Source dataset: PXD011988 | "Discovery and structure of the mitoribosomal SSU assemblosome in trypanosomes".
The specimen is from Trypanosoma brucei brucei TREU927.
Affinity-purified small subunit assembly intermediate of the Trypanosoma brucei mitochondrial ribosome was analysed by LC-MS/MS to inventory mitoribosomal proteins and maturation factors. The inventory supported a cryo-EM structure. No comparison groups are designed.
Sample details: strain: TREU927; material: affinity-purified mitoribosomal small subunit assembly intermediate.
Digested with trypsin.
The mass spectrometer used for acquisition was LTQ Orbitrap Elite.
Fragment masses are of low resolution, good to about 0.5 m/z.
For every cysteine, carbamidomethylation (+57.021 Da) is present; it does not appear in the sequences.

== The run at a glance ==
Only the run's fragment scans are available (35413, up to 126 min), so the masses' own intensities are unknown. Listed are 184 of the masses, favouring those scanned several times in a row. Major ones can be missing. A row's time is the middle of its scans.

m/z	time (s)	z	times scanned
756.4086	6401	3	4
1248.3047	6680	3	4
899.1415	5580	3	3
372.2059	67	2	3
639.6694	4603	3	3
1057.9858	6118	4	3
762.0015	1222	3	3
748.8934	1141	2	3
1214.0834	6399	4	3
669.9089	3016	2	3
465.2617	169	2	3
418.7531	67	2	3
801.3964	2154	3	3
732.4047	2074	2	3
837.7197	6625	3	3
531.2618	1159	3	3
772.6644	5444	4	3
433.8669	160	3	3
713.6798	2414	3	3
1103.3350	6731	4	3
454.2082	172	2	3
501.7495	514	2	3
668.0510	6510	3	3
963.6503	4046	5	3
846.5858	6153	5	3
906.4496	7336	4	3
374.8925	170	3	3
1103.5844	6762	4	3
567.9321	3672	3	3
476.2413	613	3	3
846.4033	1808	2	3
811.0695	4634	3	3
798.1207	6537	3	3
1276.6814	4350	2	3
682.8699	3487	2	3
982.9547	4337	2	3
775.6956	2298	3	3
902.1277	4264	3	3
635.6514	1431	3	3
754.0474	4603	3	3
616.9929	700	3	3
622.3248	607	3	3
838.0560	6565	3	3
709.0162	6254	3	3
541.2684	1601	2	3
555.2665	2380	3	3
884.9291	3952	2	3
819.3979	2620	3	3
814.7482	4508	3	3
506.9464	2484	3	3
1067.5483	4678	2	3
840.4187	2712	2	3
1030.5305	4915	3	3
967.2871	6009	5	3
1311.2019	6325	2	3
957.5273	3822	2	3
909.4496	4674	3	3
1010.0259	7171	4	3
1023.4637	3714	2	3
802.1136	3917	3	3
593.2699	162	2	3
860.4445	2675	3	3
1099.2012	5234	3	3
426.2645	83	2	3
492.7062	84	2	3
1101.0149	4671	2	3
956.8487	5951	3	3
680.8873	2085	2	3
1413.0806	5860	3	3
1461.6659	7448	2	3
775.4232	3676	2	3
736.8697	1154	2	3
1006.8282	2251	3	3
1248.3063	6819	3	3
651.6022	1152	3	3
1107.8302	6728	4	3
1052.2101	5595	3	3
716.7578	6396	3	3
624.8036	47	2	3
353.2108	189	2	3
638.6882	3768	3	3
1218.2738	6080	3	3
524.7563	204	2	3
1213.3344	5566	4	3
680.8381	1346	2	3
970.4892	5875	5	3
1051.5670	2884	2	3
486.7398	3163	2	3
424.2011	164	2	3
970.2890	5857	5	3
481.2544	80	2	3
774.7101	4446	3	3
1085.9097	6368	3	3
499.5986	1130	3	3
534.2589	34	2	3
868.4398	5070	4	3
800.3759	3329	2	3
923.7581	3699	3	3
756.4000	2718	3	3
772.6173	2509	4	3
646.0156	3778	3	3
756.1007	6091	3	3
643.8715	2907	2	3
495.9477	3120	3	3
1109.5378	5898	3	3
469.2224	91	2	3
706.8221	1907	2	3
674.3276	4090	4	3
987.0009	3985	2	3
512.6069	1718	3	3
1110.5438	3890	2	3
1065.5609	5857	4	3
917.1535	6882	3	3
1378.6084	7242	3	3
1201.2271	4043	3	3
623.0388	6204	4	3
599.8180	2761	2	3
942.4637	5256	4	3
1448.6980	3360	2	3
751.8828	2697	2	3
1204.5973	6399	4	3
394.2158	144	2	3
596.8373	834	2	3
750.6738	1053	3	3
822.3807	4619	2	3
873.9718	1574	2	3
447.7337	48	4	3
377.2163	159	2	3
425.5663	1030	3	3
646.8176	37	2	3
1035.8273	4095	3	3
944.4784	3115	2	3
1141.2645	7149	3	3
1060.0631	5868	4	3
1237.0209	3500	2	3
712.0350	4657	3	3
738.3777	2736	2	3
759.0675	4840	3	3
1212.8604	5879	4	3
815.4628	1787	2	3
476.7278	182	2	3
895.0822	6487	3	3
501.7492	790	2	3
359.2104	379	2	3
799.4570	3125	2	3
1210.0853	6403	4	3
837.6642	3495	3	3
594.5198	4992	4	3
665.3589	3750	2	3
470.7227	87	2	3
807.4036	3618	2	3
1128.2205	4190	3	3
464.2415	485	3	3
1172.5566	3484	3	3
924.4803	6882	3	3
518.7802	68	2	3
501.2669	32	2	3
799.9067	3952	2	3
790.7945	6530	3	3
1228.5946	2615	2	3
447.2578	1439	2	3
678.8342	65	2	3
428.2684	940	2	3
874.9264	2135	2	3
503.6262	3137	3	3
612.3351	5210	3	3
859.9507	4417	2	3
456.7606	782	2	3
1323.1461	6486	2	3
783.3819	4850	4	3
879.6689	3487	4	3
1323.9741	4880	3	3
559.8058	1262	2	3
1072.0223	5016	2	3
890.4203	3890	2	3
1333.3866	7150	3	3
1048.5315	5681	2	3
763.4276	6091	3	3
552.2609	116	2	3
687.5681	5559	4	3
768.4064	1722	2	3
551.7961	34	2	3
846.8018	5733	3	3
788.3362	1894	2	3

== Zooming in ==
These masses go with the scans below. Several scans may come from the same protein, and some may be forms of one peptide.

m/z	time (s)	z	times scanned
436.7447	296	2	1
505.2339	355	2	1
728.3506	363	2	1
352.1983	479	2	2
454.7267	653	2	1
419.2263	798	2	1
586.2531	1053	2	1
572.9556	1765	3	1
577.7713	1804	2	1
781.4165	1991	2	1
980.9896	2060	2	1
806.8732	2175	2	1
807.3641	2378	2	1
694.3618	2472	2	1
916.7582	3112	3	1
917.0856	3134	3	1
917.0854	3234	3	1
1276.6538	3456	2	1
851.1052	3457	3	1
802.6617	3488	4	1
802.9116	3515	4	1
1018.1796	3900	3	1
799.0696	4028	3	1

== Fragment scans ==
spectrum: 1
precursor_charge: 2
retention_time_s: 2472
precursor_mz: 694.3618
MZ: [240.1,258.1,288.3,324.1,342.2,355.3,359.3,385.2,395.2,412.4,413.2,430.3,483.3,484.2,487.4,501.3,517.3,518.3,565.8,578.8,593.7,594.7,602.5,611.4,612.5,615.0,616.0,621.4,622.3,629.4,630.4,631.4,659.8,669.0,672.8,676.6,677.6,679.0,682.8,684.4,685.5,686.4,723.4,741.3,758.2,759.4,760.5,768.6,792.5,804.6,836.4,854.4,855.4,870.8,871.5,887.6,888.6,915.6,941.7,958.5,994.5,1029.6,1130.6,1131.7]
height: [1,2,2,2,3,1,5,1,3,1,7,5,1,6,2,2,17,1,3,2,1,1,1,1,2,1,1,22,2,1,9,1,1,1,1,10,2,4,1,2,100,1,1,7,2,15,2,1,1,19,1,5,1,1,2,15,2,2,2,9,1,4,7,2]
Candidates: {"QETAAQEISAALR": "99%"}
Protein: Trichohyalin (Tb07.13M20.220, Q57YC0)
Peak identities: precursor-H2O++ = 685.5; y_12-H2O++ = 621.4; y_5 = 517.3; y_7 = 759.4; y_8 = 887.6; y_9 = 958.5; y_6 = 630.4; b_4-NH3 = 413.2; b_7-NH3 = 741.3; y_11 = 1130.6; b_5-NH3 = 484.2; b_8-NH3 = 854.4; b_3-NH3 = 342.2; y_11++ = 565.8; b_2 = 258.1; y_8 isotope = 888.6; y_11 isotope = 1131.7; y_7 isotope = 760.5; b_8-NH3 isotope = 855.4; y_6 isotope = 631.4; y_5 isotope = 518.3

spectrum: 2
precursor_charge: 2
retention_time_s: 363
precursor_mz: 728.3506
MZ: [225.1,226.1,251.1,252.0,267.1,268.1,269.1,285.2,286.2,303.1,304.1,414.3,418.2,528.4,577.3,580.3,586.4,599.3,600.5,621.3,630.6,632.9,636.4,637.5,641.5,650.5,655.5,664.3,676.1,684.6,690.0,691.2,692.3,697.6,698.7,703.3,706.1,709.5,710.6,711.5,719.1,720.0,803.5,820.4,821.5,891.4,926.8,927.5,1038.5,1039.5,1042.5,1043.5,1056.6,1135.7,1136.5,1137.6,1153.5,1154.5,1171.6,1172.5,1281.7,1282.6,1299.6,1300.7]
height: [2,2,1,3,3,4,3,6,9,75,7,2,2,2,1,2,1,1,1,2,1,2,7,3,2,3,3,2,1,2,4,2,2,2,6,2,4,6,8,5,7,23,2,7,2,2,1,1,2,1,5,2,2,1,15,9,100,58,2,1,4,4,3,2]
Candidates: {"RKENYEAFDQR": "99%"}
Protein: Trichohyalin (Tb07.13M20.220, Q57YC0)
Peak identities: b_9 = 1153.5; y_2 = 303.1; b_9 isotope = 1154.5; b_9-NH3 = 1136.5; b_9-NH3 isotope = 1137.6; y_2-NH3 = 286.2; b_6 = 820.4; y_5 = 636.4; y_8 = 1042.5; b_2-NH3 = 268.1; y_10 = 1299.6; y_10++ = 650.5; b_2-H2O = 267.1; y_5 isotope = 637.5; y_10 isotope = 1300.7; b_8 = 1038.5; y_8 isotope = 1043.5; b_6 isotope = 821.5; y_3 = 418.2; b_7 = 891.4; b_8 isotope = 1039.5

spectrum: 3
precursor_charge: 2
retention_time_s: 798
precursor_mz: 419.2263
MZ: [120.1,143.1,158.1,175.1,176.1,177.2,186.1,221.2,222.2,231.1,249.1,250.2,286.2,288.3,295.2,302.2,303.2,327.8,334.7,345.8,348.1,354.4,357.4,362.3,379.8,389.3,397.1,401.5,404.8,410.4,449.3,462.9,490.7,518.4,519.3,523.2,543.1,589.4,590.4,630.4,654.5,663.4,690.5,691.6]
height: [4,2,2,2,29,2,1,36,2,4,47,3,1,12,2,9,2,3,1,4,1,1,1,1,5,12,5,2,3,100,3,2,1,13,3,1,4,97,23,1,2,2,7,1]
Candidates: {"FTAETLR": "99%"}
Protein: Trichohyalin (Tb07.13M20.220, Q57YC0)
Peak identities: precursor-H2O++ = 410.4; y_5 = 589.4; b_2 = 249.1; a_2 = 221.2; y_5 isotope = 590.4; y_4 = 518.4; y_2 = 288.3; y_3 = 389.3; b_3-H2O = 302.2; y_6 = 690.5; b_2-H2O = 231.1; y_6++ = 345.8; b_4 = 449.3; y_4 isotope = 519.3; y_1-NH3 = 158.1; y_6 isotope = 691.6

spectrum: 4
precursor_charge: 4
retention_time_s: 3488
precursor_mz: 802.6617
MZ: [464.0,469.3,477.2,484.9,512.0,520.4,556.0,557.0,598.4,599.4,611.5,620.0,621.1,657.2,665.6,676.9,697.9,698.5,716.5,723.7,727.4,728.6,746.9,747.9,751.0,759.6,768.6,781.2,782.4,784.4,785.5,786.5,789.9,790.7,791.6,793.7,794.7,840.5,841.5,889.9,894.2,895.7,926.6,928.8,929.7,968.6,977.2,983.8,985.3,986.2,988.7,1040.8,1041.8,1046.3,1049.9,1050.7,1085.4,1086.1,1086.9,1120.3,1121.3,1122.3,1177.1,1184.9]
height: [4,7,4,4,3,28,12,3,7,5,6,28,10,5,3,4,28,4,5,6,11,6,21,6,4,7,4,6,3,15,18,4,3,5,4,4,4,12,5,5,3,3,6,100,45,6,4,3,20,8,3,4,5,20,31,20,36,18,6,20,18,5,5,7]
Candidates: {"RAIQEELQAAELPEVLDEEVNRYHDLK": "99%"}
Protein: Trichohyalin (Tb07.13M20.220, Q57YC0)
Peak identities: y_15++ = 928.8; y_18++ = 1085.4; y_17++ = 1049.9; b_9++ = 520.4; y_16++ = 985.3; b_10++ = 556.0; b_7 = 840.5; b_6 = 727.4; b_4 = 469.3; b_5 = 598.4; b_6 isotope = 728.6; b_8 = 968.6; b_7 isotope = 841.5

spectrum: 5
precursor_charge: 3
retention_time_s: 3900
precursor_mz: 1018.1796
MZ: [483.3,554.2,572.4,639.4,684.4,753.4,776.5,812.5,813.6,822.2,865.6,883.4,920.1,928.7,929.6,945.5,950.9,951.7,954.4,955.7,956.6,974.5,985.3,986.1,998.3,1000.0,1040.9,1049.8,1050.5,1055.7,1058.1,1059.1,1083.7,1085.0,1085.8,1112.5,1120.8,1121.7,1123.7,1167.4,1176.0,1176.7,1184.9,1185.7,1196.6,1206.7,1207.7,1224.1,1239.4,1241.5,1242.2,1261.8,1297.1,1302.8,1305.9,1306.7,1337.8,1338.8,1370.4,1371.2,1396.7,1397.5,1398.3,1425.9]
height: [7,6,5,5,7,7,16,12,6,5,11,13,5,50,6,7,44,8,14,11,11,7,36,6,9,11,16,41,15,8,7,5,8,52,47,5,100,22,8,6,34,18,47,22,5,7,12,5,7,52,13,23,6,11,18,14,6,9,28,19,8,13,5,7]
Candidates: {"AIQEELQAAELPEVLDEEVNRYHDLK as its M+1 isotope": "90%", "AIQEELQAAELPEVLDEEVN[Deamidated]RYHDLK": "10%"}
A deamidated peptide is hard to tell from a heavier isotope of the unmodified one.
Protein: Trichohyalin (Tb07.13M20.220, Q57YC0)
Peak identities (best match): y_19++ = 1120.8; y_18++ = 1085.0; y_21++ = 1241.5; y_15++ = 928.7; y_20++ = 1184.9; y_17++ = 1049.8; y_16++ = 985.3; y_23++ = 1370.4; b_22-H2O++ = 1261.8; y_22++ = 1305.9; b_9 = 954.4; b_8 = 883.4; b_7 = 812.5; b_8-H2O = 865.6; y_24+++ = 956.6; y_10 = 1302.8; b_24++ = 1396.7; b_10 = 1083.7; b_6 = 684.4; y_7 = 945.5; b_5-NH3 = 554.2; b_7 isotope = 813.6; b_11 = 1196.6

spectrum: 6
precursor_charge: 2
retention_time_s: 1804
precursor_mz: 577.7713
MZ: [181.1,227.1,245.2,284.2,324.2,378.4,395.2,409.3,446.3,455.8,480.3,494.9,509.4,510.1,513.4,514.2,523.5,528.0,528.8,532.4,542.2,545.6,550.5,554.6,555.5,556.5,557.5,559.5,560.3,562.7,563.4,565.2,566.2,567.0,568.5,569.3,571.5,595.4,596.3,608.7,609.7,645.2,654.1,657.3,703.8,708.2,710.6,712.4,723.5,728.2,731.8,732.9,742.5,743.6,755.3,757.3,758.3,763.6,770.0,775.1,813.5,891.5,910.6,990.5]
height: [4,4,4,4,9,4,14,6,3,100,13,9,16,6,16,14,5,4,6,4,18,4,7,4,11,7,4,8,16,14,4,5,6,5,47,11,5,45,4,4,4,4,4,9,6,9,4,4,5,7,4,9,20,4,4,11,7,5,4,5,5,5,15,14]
Candidates: {"EDPAFDAYVK": "99%"}
Protein: Trichohyalin (Tb07.13M20.220, Q57YC0)
Peak identities: y_8++ = 455.8; precursor-H2O++ = 568.5; y_5 = 595.4; y_6 = 742.5; b_5-H2O = 542.2; y_9++ = 513.4; b_5 = 560.3; y_8 = 910.6; b_4-H2O = 395.2; b_9-H2O = 990.5; y_4 = 480.3; b_6-H2O = 657.3; b_3-H2O = 324.2; y_3 = 409.3; y_7 = 813.5; y_6 isotope = 743.6; b_2 = 245.2; y_5 isotope = 596.3; b_2-H2O = 227.1

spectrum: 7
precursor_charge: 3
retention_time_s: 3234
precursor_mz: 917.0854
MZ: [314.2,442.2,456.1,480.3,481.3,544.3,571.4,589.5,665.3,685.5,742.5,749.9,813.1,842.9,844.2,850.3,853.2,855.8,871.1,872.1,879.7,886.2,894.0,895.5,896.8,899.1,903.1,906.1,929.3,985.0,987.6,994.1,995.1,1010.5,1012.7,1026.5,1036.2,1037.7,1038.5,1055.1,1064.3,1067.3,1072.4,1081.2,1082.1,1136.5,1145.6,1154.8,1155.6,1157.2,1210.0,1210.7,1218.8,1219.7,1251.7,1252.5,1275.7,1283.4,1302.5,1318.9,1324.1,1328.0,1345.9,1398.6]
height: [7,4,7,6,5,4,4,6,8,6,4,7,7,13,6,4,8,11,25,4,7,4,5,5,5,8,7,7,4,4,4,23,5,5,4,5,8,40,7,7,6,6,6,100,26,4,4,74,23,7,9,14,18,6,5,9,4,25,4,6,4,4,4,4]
Candidates: {"LAEQFSSMNGWQ[Deamidated]SKEDPAFDAYVK": "35%", "LAEQFSSMN[Deamidated]GWQSKEDPAFDAYVK": "25%", "something unlisted": "40%"}
Too few site-determining ions to place the modification firmly.
Protein: Trichohyalin (Tb07.13M20.220, Q57YC0), if the peptide is right
Peak identities (best match): y_19++ = 1081.2; y_20++ = 1154.8; y_18++ = 1037.7; y_22++ = 1283.4; y_17++ = 994.1; y_21++ = 1218.8; y_14++ = 842.9; y_22+++ = 855.8; y_21-NH3++ or y_21-H2O++ = 1210.0; b_22++ = 1252.5; b_3 = 314.2; y_13++ = 749.9; y_12++ = 685.5; b_5 = 589.5; y_4 = 480.3; b_11 = 1251.7; y_10-H2O = 1136.5; b_4 = 442.2; b_5-H2O = 571.4; y_6 = 742.5

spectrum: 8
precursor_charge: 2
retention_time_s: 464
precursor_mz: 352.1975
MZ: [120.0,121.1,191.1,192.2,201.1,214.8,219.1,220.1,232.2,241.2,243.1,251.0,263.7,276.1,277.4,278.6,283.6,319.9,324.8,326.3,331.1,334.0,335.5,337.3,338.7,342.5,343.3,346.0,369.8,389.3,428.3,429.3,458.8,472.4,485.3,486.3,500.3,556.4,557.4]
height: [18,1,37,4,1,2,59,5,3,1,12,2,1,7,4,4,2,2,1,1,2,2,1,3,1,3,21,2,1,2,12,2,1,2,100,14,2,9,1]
Candidates: {"FAGPVGR": "99%"}
Protein: Trichohyalin (Tb07.13M20.220, Q57YC0)
Peak identities: y_5 = 485.3; b_2 = 219.1; a_2 = 191.1; precursor-H2O++ = 343.3; y_5 isotope = 486.3; y_5++ = 243.1; y_4 = 428.3; y_6 = 556.4; b_3 = 276.1; y_2 = 232.2; y_4 isotope = 429.3; y_6 isotope = 557.4

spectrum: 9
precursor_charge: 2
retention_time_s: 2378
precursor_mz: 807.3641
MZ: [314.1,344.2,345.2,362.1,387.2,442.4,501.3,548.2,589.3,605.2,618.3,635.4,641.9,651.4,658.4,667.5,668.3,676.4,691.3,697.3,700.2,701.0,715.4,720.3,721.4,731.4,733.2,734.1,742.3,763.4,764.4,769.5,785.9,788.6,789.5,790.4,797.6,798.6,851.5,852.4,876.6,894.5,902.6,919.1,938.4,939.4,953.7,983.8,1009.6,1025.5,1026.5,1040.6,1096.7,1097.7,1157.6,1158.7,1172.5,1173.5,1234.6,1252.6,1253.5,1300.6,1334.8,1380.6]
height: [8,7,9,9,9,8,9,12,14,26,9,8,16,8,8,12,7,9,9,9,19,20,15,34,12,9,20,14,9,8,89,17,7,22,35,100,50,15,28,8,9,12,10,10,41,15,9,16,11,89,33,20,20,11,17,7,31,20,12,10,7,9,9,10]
Candidates: {"LAEQFSSMN[Deamidated]GWQSK": "99%"}
Protein: Trichohyalin (Tb07.13M20.220, Q57YC0)
Peak identities: y_9 = 1025.5; y_8 = 938.4; y_6 = 720.3; y_9 isotope = 1026.5; y_10 = 1172.5; y_7 = 851.5; y_5 = 605.2; y_10 isotope = 1173.5; y_12++ = 715.4; y_8 isotope = 939.4; b_5 = 589.3; y_6 isotope = 721.4; b_11-H2O = 1234.6; b_8 = 894.5; y_4 = 548.2; b_9 = 1009.6; b_11 = 1252.6; b_12 = 1380.6; y_3-NH3 = 345.2; y_3 = 362.1; b_6 = 676.4; y_11 = 1300.6; b_6-H2O = 658.4; b_3 = 314.1; y_7 isotope = 852.4; b_7 = 763.4; b_4 = 442.4; b_11 isotope = 1253.5; y_3-H2O = 344.2

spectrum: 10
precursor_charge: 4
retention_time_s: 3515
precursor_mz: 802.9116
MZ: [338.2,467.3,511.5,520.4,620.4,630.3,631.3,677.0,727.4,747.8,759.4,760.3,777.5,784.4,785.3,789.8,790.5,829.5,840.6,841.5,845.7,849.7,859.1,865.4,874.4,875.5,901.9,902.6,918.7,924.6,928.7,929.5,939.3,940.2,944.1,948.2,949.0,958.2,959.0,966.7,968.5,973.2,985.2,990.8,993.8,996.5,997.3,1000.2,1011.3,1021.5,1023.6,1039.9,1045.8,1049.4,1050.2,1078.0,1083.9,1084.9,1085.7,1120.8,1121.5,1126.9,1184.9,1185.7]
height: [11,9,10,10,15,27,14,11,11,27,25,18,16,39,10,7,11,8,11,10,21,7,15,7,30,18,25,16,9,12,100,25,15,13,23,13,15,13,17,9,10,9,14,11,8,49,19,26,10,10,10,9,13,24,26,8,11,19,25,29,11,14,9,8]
Candidates: {"RAIQEELQAAELPEVLDEEVNRYHDLK as its M+1 isotope": "80%", "RAIQEELQAAELPEVLDEEVN[Deamidated]RYHDLK": "10%"}
A deamidated peptide is hard to tell from a heavier isotope of the unmodified one.
Protein: Trichohyalin (Tb07.13M20.220, Q57YC0)
Peak identities (best match): y_15++ = 928.7; y_20-H2O+++ or y_20-NH3+++ = 784.4; y_19++ = 1120.8; y_17++ = 1049.4; y_18++ = 1084.9; b_11++ = 620.4; y_16++ = 985.2; b_12++ = 677.0; b_6 = 727.4; b_7 = 840.6; b_9-H2O or b_26+++ = 1021.5; b_8 = 968.5; b_9++ = 520.4; y_20++ = 1184.9; b_14++ = 789.8

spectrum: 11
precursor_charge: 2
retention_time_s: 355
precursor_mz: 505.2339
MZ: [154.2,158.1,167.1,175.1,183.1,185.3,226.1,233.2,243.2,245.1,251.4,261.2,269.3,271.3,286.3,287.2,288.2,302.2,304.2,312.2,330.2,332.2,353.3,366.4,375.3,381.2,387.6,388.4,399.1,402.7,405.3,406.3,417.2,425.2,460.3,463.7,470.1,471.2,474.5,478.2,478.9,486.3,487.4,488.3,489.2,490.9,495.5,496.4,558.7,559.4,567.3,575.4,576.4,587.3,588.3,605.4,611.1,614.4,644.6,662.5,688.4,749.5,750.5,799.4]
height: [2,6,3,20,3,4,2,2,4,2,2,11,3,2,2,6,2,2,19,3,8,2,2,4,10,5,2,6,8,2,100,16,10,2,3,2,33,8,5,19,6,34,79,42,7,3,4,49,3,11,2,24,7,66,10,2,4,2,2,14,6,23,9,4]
Candidates: {"EMSSAVTER": "85%", "something unlisted": "15%"}
Protein: Trichohyalin (Tb07.13M20.220, Q57YC0)
Peak identities: y_3 = 405.3; b_6-H2O = 587.3; precursor-H2O++ = 496.4; y_5 = 575.4; y_7 = 749.5; y_1 = 175.1; y_2 = 304.2; a_5 = 478.2; y_3 isotope = 406.3; y_6 = 662.5; b_2 = 261.2; b_4-H2O = 417.2; y_7++ = 375.3; b_6-H2O isotope = 588.3; y_7 isotope = 750.5; b_3-H2O = 330.2; y_5 isotope = 576.4; y_2-NH3 = 287.2; b_7-H2O = 688.4; y_1-NH3 = 158.1; b_2-H2O = 243.2; y_2-H2O = 286.3

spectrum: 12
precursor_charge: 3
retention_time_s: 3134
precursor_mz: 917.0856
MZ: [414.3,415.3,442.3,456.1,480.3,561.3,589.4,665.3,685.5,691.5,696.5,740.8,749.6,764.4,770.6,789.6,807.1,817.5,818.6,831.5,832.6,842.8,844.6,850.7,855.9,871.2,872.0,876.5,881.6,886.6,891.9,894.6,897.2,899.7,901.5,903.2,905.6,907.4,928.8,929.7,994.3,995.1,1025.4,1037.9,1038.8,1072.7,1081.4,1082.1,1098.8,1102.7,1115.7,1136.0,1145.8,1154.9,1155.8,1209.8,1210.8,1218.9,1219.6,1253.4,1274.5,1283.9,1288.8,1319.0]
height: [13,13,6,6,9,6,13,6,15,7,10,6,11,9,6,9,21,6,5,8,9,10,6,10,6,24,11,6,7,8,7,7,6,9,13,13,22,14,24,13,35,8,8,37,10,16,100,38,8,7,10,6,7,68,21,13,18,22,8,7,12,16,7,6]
Candidates: {"LAEQFSSMN[Deamidated]GWQSKEDPAFDAYVK": "50%", "LAEQFSSMNGWQ[Deamidated]SKEDPAFDAYVK": "10%", "something unlisted": "40%"}
Too few site-determining ions to place the modification firmly.
Protein: Trichohyalin (Tb07.13M20.220, Q57YC0), if the peptide is right
Peak identities (best match): y_19++ = 1081.4; y_20++ = 1154.9; y_18++ = 1037.9; y_17++ = 994.3; y_16++ = 928.8; y_15++ = 871.2; y_21++ = 1218.9; y_12++ = 685.5; y_21-H2O++ = 1209.8; a_4 = 414.3; b_5 = 589.4; y_13++ = 749.6; y_14++ = 842.8; b_14-H2O++ = 789.6; y_4 = 480.3; y_9 = 1025.4; b_4 = 442.3; a_5 = 561.3; y_22+++ = 855.9

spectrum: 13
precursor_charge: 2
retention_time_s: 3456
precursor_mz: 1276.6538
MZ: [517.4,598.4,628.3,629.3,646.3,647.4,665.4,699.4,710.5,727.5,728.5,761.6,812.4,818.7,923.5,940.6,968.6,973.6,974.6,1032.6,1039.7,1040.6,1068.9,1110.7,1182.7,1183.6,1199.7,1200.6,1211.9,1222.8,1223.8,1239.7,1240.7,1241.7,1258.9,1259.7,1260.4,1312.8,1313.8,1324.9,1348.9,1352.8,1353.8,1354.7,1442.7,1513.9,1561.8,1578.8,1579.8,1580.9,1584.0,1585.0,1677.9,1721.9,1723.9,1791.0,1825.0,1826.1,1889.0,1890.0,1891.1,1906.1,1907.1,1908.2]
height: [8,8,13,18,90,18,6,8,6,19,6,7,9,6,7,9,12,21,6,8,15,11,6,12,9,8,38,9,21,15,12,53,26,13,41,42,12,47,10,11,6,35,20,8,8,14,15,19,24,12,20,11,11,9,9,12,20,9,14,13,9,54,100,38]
Candidates: {"RAIQEELQAAELPEVLDEEVNR as its M+1 isotope": "99%"}
Protein: Trichohyalin (Tb07.13M20.220, Q57YC0)
Peak identities: y_5 = 646.3; b_17 = 1906.1; b_11 = 1239.7; y_11 = 1312.8; y_10 = 1199.7; b_12 = 1352.8; b_11 isotope = 1240.7; y_8 = 973.6; y_14 = 1584.0; b_12 isotope = 1353.8; y_16 = 1825.0; b_6 = 727.5; b_14 = 1578.8; y_5 isotope = 647.4; b_9 = 1039.7; b_14-NH3 = 1561.8; b_11-NH3 = 1222.8; b_17-NH3 = 1889.0; b_17-NH3 isotope = 1890.0; b_10 = 1110.7; b_8 = 968.6; b_16 = 1791.0; b_11-NH3 isotope = 1223.8; y_14 isotope = 1585.0; b_15 = 1677.9; b_9 isotope = 1040.6; y_11 isotope = 1313.8; y_10-NH3 = 1182.7; y_16 isotope = 1826.1; y_10 isotope = 1200.6; a_8 = 940.6; y_10-NH3 isotope = 1183.6; y_4 = 517.4; b_5 = 598.4; a_6 = 699.4; y_6 = 761.6; y_8 isotope = 974.6; b_6 isotope = 728.5; b_6-NH3 = 710.5

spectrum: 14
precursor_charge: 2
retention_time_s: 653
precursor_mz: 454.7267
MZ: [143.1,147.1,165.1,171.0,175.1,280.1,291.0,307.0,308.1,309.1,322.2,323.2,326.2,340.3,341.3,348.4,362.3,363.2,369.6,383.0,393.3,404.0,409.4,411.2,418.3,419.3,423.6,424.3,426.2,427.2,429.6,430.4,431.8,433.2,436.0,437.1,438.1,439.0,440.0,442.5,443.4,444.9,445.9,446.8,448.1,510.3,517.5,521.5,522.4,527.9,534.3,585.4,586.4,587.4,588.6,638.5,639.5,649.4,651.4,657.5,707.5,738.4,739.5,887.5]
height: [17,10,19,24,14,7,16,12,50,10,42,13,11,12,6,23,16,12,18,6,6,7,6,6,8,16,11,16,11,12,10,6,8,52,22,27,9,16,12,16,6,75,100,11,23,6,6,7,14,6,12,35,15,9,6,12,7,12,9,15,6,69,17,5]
Candidates: {"AVSEEAFR": "98%"}
Protein: Uncharacterized protein (Tb03.26J7.740, Q580J9)
Peak identities: precursor-H2O++ = 445.9; y_6 = 738.4; y_2 = 322.2; b_2 = 171.0; a_2 = 143.1; y_6 isotope = 739.5; y_7++ = 419.3; y_1 = 175.1; y_4 = 522.4; y_5++ = 326.2; y_5 = 651.4; y_3 = 393.3

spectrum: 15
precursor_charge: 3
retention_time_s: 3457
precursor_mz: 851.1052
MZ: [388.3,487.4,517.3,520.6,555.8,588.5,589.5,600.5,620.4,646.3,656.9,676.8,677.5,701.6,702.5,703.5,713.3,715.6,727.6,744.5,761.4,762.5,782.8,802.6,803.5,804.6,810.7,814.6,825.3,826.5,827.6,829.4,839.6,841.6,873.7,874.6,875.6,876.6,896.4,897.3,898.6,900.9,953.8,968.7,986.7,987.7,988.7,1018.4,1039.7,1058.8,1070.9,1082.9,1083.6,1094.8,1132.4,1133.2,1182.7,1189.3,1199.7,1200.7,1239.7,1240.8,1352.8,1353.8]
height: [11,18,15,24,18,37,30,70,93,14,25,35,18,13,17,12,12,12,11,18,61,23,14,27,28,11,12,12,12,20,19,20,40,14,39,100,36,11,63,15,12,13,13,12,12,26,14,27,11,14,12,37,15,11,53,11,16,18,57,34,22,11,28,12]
Relative to scan 4, this peptide measures about 656.32 Da lighter. Shared peaks include scan 4's b_9++ and b_10++. Moved by the same mass, divided by the ion's charge: scan 4's y_15++ to 600.5 (y_10++ here), y_16++ to 656.9 (y_11++ here).
Candidates: {"RAIQEELQAAELPEVLDEEVNR": "99%"}
Protein: Trichohyalin (Tb07.13M20.220, Q57YC0)
Peak identities: y_7 = 874.6; b_11++ = 620.4; y_10++ = 600.5; b_16++ = 896.4; y_6 = 761.4; y_10 = 1199.7; b_20++ = 1132.4; b_15++ = 839.6; b_19++ = 1082.9; y_7 isotope = 875.6; b_12++ = 676.8; y_10 isotope = 1200.7; b_12 = 1352.8; b_18++ = 1018.4; y_11++ = 656.9; b_9++ = 520.6; y_6 isotope = 762.5; b_11 = 1239.7; y_8++ = 487.4; b_10++ = 555.8; b_21++ or y_21-H2O++ = 1189.3; y_10-NH3 = 1182.7; y_4 = 517.3; y_5 = 646.3; b_17++ = 953.8; b_8 or y_17-H2O++ = 968.7; b_12 isotope = 1353.8; y_3 = 388.3; b_11 isotope = 1240.8; b_9 = 1039.7

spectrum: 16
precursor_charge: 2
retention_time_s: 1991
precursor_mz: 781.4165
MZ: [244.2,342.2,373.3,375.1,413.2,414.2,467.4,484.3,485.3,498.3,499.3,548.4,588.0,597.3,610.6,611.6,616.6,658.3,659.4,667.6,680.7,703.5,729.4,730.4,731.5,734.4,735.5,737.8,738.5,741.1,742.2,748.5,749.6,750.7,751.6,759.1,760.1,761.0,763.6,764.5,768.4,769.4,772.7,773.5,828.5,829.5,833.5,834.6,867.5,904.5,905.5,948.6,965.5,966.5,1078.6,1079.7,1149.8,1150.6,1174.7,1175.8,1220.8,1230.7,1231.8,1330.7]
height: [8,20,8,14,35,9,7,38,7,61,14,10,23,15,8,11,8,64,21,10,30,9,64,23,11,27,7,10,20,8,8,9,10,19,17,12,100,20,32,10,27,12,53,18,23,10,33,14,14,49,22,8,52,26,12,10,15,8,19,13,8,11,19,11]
Candidates: {"TTGAGPPLVGYSLNSK": "99%"}
Protein: Uncharacterized protein (Tb03.26J7.740, Q580J9)
Peak identities: precursor-H2O++ = 772.7; b_10-H2O = 833.5; y_14++ = 680.7; y_7 = 768.4; y_11++ = 588.0; y_12 = 1231.8; y_11 = 1174.7; y_8 = 867.5; b_10-H2O isotope = 834.6; y_11 isotope = 1175.8; y_7 isotope = 769.4; y_5 = 548.4; y_12++ = 616.6; b_6-H2O = 467.4

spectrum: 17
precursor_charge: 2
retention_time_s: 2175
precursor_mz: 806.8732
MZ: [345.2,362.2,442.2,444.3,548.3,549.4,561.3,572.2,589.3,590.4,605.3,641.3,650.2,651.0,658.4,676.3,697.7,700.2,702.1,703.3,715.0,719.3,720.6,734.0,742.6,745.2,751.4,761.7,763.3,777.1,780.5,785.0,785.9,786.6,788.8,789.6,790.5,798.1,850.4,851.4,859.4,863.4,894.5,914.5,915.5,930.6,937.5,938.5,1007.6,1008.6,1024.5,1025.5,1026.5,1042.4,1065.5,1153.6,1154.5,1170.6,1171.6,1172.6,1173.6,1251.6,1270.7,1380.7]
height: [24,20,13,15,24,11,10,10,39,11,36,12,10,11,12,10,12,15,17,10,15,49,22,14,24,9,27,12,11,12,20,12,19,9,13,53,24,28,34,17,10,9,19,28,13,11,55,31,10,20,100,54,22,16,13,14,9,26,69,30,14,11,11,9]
Relative to scan 9, the neutral mass is about 0.98 Da lighter. Recurring here: that scan's b_5, b_6, b_7, b_8, y_3, y_4, y_5 and y_12++.
Candidates: {"LAEQFSSMNGWQSK": "99%"}
Protein: Trichohyalin (Tb07.13M20.220, Q57YC0)
Peak identities: y_9 = 1024.5; y_10 = 1171.6; y_8 = 937.5; y_9 isotope = 1025.5; y_6 = 719.3; b_5 = 589.3; y_5 = 605.3; y_7 = 850.4; y_8 isotope = 938.5; y_10 isotope = 1172.6; precursor-H2O++ = 798.1; y_4 = 548.3; y_3-NH3 = 345.2; y_3 = 362.2; b_9 = 1008.6; b_8 = 894.5; y_7 isotope = 851.4; y_12++ = 715.0; y_10-H2O = 1153.6; b_4 = 442.2; b_10 = 1065.5; b_6-H2O = 658.4; b_7 = 763.3; y_4 isotope = 549.4; b_11 = 1251.6; b_5 isotope = 590.4; b_6 = 676.3; b_5-NH3 = 572.2; a_5 = 561.3

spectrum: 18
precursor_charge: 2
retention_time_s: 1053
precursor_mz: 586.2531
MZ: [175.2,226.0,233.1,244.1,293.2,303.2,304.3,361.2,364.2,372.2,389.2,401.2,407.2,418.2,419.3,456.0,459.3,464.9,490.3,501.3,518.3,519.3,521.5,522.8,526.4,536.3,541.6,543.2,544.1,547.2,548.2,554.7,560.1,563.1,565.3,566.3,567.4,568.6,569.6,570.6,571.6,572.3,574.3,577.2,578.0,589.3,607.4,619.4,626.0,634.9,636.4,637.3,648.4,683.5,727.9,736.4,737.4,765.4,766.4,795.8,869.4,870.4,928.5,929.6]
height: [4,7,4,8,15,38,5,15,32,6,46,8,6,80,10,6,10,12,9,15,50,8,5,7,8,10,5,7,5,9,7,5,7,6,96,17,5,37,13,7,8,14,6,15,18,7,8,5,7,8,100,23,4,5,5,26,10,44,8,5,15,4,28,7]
Against scan 2, the neutral mass is about 284.19 Da lighter. Recurring here: that scan's y_2, y_3 and y_5. Moved by the same mass: scan 2's b_6 to 536.3 (b_4 here), b_7 to 607.4 (b_5 here), b_9 to 869.4 (b_7 here).
Candidates: {"ENYEAFDQR": "99%"}
Protein: Trichohyalin (Tb07.13M20.220, Q57YC0)
Peak identities: y_5 = 636.4; y_4 = 565.3; y_3 = 418.2; b_4-H2O = 518.3; b_3-H2O = 389.2; y_6 = 765.4; y_2 = 303.2; y_7 = 928.5; b_6-H2O = 736.4; y_5 isotope = 637.3; y_4 isotope = 566.3; precursor-H2O++ = 577.2; b_7 = 869.4; y_7++ = 464.9; b_4 = 536.3; b_6-H2O isotope = 737.4; y_3 isotope = 419.3; b_2 = 244.1; b_5 = 607.4; y_6 isotope = 766.4; y_3-NH3 = 401.2; b_5-H2O = 589.3; y_7 isotope = 929.6; b_3 = 407.2; y_1 = 175.2; b_7 isotope = 870.4

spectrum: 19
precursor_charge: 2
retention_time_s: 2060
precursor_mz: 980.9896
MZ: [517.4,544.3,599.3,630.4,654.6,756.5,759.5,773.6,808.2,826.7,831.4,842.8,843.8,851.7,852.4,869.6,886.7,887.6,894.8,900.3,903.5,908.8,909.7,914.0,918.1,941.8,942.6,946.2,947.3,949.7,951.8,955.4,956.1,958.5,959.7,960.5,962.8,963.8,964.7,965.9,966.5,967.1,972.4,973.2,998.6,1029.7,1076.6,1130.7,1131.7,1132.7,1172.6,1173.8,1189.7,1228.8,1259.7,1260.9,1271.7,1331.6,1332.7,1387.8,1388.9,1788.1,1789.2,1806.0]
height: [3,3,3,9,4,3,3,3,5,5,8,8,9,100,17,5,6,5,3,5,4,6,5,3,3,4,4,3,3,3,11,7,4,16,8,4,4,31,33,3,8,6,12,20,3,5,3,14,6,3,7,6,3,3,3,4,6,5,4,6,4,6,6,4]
Compared with scan 1, the neutral mass is about 573.26 Da heavier. Recurring here: scan 1's y_5, y_6, y_7, y_9 and y_11. Moved by the same mass: scan 1's b_2 to 831.4 (b_8 here).
Candidates: {"SGDSARQETAAQEISAALR": "99%"}
Protein: Trichohyalin (Tb07.13M20.220, Q57YC0)
Peak identities: y_16++ = 851.7; y_9 = 958.5; y_11 = 1130.7; y_6 = 630.4; y_9 isotope = 959.7; b_8 = 831.4; y_13 = 1387.8; y_11 isotope = 1131.7; b_13 = 1331.6; y_8-H2O = 869.6; y_10 = 1029.7; b_13 isotope = 1332.7; y_13 isotope = 1388.9; y_7 = 759.5; y_5 = 517.4; y_12 = 1259.7

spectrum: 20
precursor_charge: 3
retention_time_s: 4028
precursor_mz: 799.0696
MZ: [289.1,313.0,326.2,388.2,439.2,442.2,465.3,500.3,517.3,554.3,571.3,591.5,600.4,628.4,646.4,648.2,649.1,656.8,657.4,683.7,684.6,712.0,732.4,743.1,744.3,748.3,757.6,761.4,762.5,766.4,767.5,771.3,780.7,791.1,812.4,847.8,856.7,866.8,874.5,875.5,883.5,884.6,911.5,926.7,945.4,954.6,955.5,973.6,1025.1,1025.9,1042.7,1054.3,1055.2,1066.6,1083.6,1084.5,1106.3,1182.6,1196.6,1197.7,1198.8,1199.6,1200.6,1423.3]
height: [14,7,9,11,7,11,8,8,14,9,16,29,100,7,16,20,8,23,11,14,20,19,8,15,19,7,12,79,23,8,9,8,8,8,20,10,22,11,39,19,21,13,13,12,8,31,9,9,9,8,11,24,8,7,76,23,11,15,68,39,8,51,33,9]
Against scan 15, this peptide measures about 156.11 Da lighter. The peaks in common include scan 15's y_3, y_4, y_5, y_6, y_7, y_10, y_10++ and y_11++. Shifted by that mass, divided by the ion's charge: scan 15's b_9 to 883.5 (b_8 here), b_11 to 1083.6 (b_10 here), b_12 to 1196.6 (b_11 here), b_20++ to 1054.3 (b_19++ here).
Candidates: {"AIQEELQAAELPEVLDEEVNR": "99%"}
Protein: Trichohyalin (Tb07.13M20.220, Q57YC0)
Peak identities: y_10++ = 600.4; y_6 = 761.4; b_10 = 1083.6; b_11 = 1196.6; y_10 = 1199.6; y_7 = 874.5; b_11 isotope = 1197.7; y_10 isotope = 1200.6; b_9 = 954.6; y_10-H2O++ = 591.5; b_19++ = 1054.3; y_6 isotope = 762.5; y_11++ = 656.8; y_15++ = 856.7; b_8 = 883.5; b_7 = 812.4; b_13++ = 712.0; y_6-NH3 = 744.3; b_5 = 571.3; y_5 = 646.4; y_10-NH3 = 1182.6; y_4 = 517.3; y_2 = 289.1; b_8 isotope = 884.6; y_3 = 388.2; b_4 = 442.2; y_19++ = 1106.3; y_8 = 973.6; b_9 isotope = 955.5; b_5-NH3 = 554.3; y_4-NH3 = 500.3; y_5-H2O = 628.4; b_10-NH3 = 1066.6

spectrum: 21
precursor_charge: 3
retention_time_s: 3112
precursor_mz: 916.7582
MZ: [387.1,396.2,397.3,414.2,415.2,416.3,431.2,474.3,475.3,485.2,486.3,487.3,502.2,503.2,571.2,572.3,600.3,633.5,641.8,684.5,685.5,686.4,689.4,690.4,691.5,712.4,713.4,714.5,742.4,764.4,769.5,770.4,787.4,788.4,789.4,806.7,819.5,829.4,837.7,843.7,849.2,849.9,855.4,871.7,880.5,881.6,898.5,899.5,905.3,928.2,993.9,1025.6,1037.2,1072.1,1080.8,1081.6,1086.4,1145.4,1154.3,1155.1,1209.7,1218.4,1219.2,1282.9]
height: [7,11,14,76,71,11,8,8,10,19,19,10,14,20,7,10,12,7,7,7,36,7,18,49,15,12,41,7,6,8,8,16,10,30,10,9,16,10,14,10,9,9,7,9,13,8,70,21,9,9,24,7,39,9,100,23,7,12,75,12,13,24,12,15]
Candidates: {"LAEQFSSMNGWQSKEDPAFDAYVK": "90%"}
Protein: Trichohyalin (Tb07.13M20.220, Q57YC0)
Peak identities: y_19++ = 1080.8; a_4 = 414.2; y_20++ or y_10 = 1154.3; b_12++ = 690.4; y_18++ = 1037.2; y_12++ = 685.5; y_17++ = 993.9; y_21++ = 1218.4; y_22++ or y_11 = 1282.9; b_5-NH3 = 572.3; y_16++ = 928.2; y_9 = 1025.6; b_5-H2O = 571.2; y_11++ = 641.8; y_22+++ = 855.4; y_6 = 742.4

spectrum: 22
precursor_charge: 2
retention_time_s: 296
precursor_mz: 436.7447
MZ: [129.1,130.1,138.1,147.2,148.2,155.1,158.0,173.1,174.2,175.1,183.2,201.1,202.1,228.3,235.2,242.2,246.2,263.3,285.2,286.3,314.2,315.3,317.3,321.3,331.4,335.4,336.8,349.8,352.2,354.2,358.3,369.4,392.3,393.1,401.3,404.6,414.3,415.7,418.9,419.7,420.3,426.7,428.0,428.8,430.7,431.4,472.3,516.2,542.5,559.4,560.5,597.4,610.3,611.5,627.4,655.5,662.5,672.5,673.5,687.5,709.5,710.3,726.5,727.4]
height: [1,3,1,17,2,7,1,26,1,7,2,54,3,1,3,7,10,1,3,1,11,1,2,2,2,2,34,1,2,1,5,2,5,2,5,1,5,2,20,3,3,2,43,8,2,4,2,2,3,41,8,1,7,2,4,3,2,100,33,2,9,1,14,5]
Candidates: {"AEIQNAVK": "98%"}
Protein: Trichohyalin (Tb07.13M20.220, Q57YC0)
Peak identities: y_6 = 672.5; b_2 = 201.1; precursor-H2O++ = 428.0; y_5 = 559.4; y_6++ = 336.8; y_6 isotope = 673.5; a_2 = 173.1; y_1 = 147.2; b_7 = 726.5; b_3 = 314.2; y_2 = 246.2; b_7-NH3 = 709.5; y_5 isotope = 560.5; b_6-NH3 = 610.3; y_7++ = 401.3; b_7 isotope = 727.4; b_6 = 627.4; y_4 = 431.4; y_1-NH3 = 130.1; y_6-NH3 = 655.5; y_3 = 317.3; b_6-NH3 isotope = 611.5; b_7-NH3 isotope = 710.3

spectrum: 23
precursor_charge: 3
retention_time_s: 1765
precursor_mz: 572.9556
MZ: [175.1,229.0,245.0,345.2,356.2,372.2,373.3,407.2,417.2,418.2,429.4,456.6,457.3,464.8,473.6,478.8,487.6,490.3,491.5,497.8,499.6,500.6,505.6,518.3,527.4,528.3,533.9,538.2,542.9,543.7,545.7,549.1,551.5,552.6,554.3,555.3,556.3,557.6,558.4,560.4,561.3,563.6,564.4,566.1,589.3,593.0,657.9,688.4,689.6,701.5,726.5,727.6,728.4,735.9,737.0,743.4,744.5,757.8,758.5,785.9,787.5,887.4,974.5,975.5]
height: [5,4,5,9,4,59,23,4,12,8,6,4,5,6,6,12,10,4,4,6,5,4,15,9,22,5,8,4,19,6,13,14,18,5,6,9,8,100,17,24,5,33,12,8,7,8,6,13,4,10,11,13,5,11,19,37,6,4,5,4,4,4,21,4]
Candidates: not identified

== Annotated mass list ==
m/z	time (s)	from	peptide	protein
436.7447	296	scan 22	AEIQNAVK	Tb07.13M20.220
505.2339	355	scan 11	EMSSAVTER	Tb07.13M20.220
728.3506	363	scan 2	RKENYEAFDQR	Tb07.13M20.220
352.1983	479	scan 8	FAGPVGR	Tb07.13M20.220
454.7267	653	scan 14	AVSEEAFR	Tb03.26J7.740
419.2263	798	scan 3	FTAETLR	Tb07.13M20.220
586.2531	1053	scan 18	ENYEAFDQR	Tb07.13M20.220
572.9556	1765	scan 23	unknown	-
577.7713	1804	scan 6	EDPAFDAYVK	Tb07.13M20.220
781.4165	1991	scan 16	TTGAGPPLVGYSLNSK	Tb03.26J7.740
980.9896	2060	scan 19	SGDSARQETAAQEISAALR	Tb07.13M20.220
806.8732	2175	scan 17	LAEQFSSMNGWQSK	Tb07.13M20.220
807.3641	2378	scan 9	LAEQFSSMN[Deamidated]GWQSK	Tb07.13M20.220
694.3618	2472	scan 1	QETAAQEISAALR	Tb07.13M20.220
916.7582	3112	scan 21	LAEQFSSMNGWQSKEDPAFDAYVK	Tb07.13M20.220
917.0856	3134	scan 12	LAEQFSSMN[Deamidated]GWQSKEDPAFDAYVK (only a guess)	Tb07.13M20.220, if the peptide is right
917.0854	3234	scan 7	LAEQFSSMNGWQ[Deamidated]SKEDPAFDAYVK (only a guess)	Tb07.13M20.220, if the peptide is right
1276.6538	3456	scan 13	RAIQEELQAAELPEVLDEEVNR as its M+1 isotope	Tb07.13M20.220
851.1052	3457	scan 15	RAIQEELQAAELPEVLDEEVNR	Tb07.13M20.220
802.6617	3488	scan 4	RAIQEELQAAELPEVLDEEVNRYHDLK	Tb07.13M20.220
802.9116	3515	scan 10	RAIQEELQAAELPEVLDEEVNRYHDLK as its M+1 isotope (uncertain)	Tb07.13M20.220
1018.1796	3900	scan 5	AIQEELQAAELPEVLDEEVNRYHDLK as its M+1 isotope	Tb07.13M20.220
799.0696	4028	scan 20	AIQEELQAAELPEVLDEEVNR	Tb07.13M20.220

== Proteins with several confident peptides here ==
- Scans 1, 2, 3, 4, 5, 6, 8, 9, 10, 11, 13, 15, 17, 18, 19, 20, 21 and 22: 15 peptides of Trichohyalin (Tb07.13M20.220, Q57YC0). These scans cover residues 21-44, 48-58, 72-79, 89-104, 121-139 and 158-191 of its 608 residues. Scans 7 and 12 may belong here too.
- Scans 14 and 16: 2 peptides of Uncharacterized protein (Tb03.26J7.740, Q580J9). These scans cover residues 184-191 and 513-528 of its 608 residues.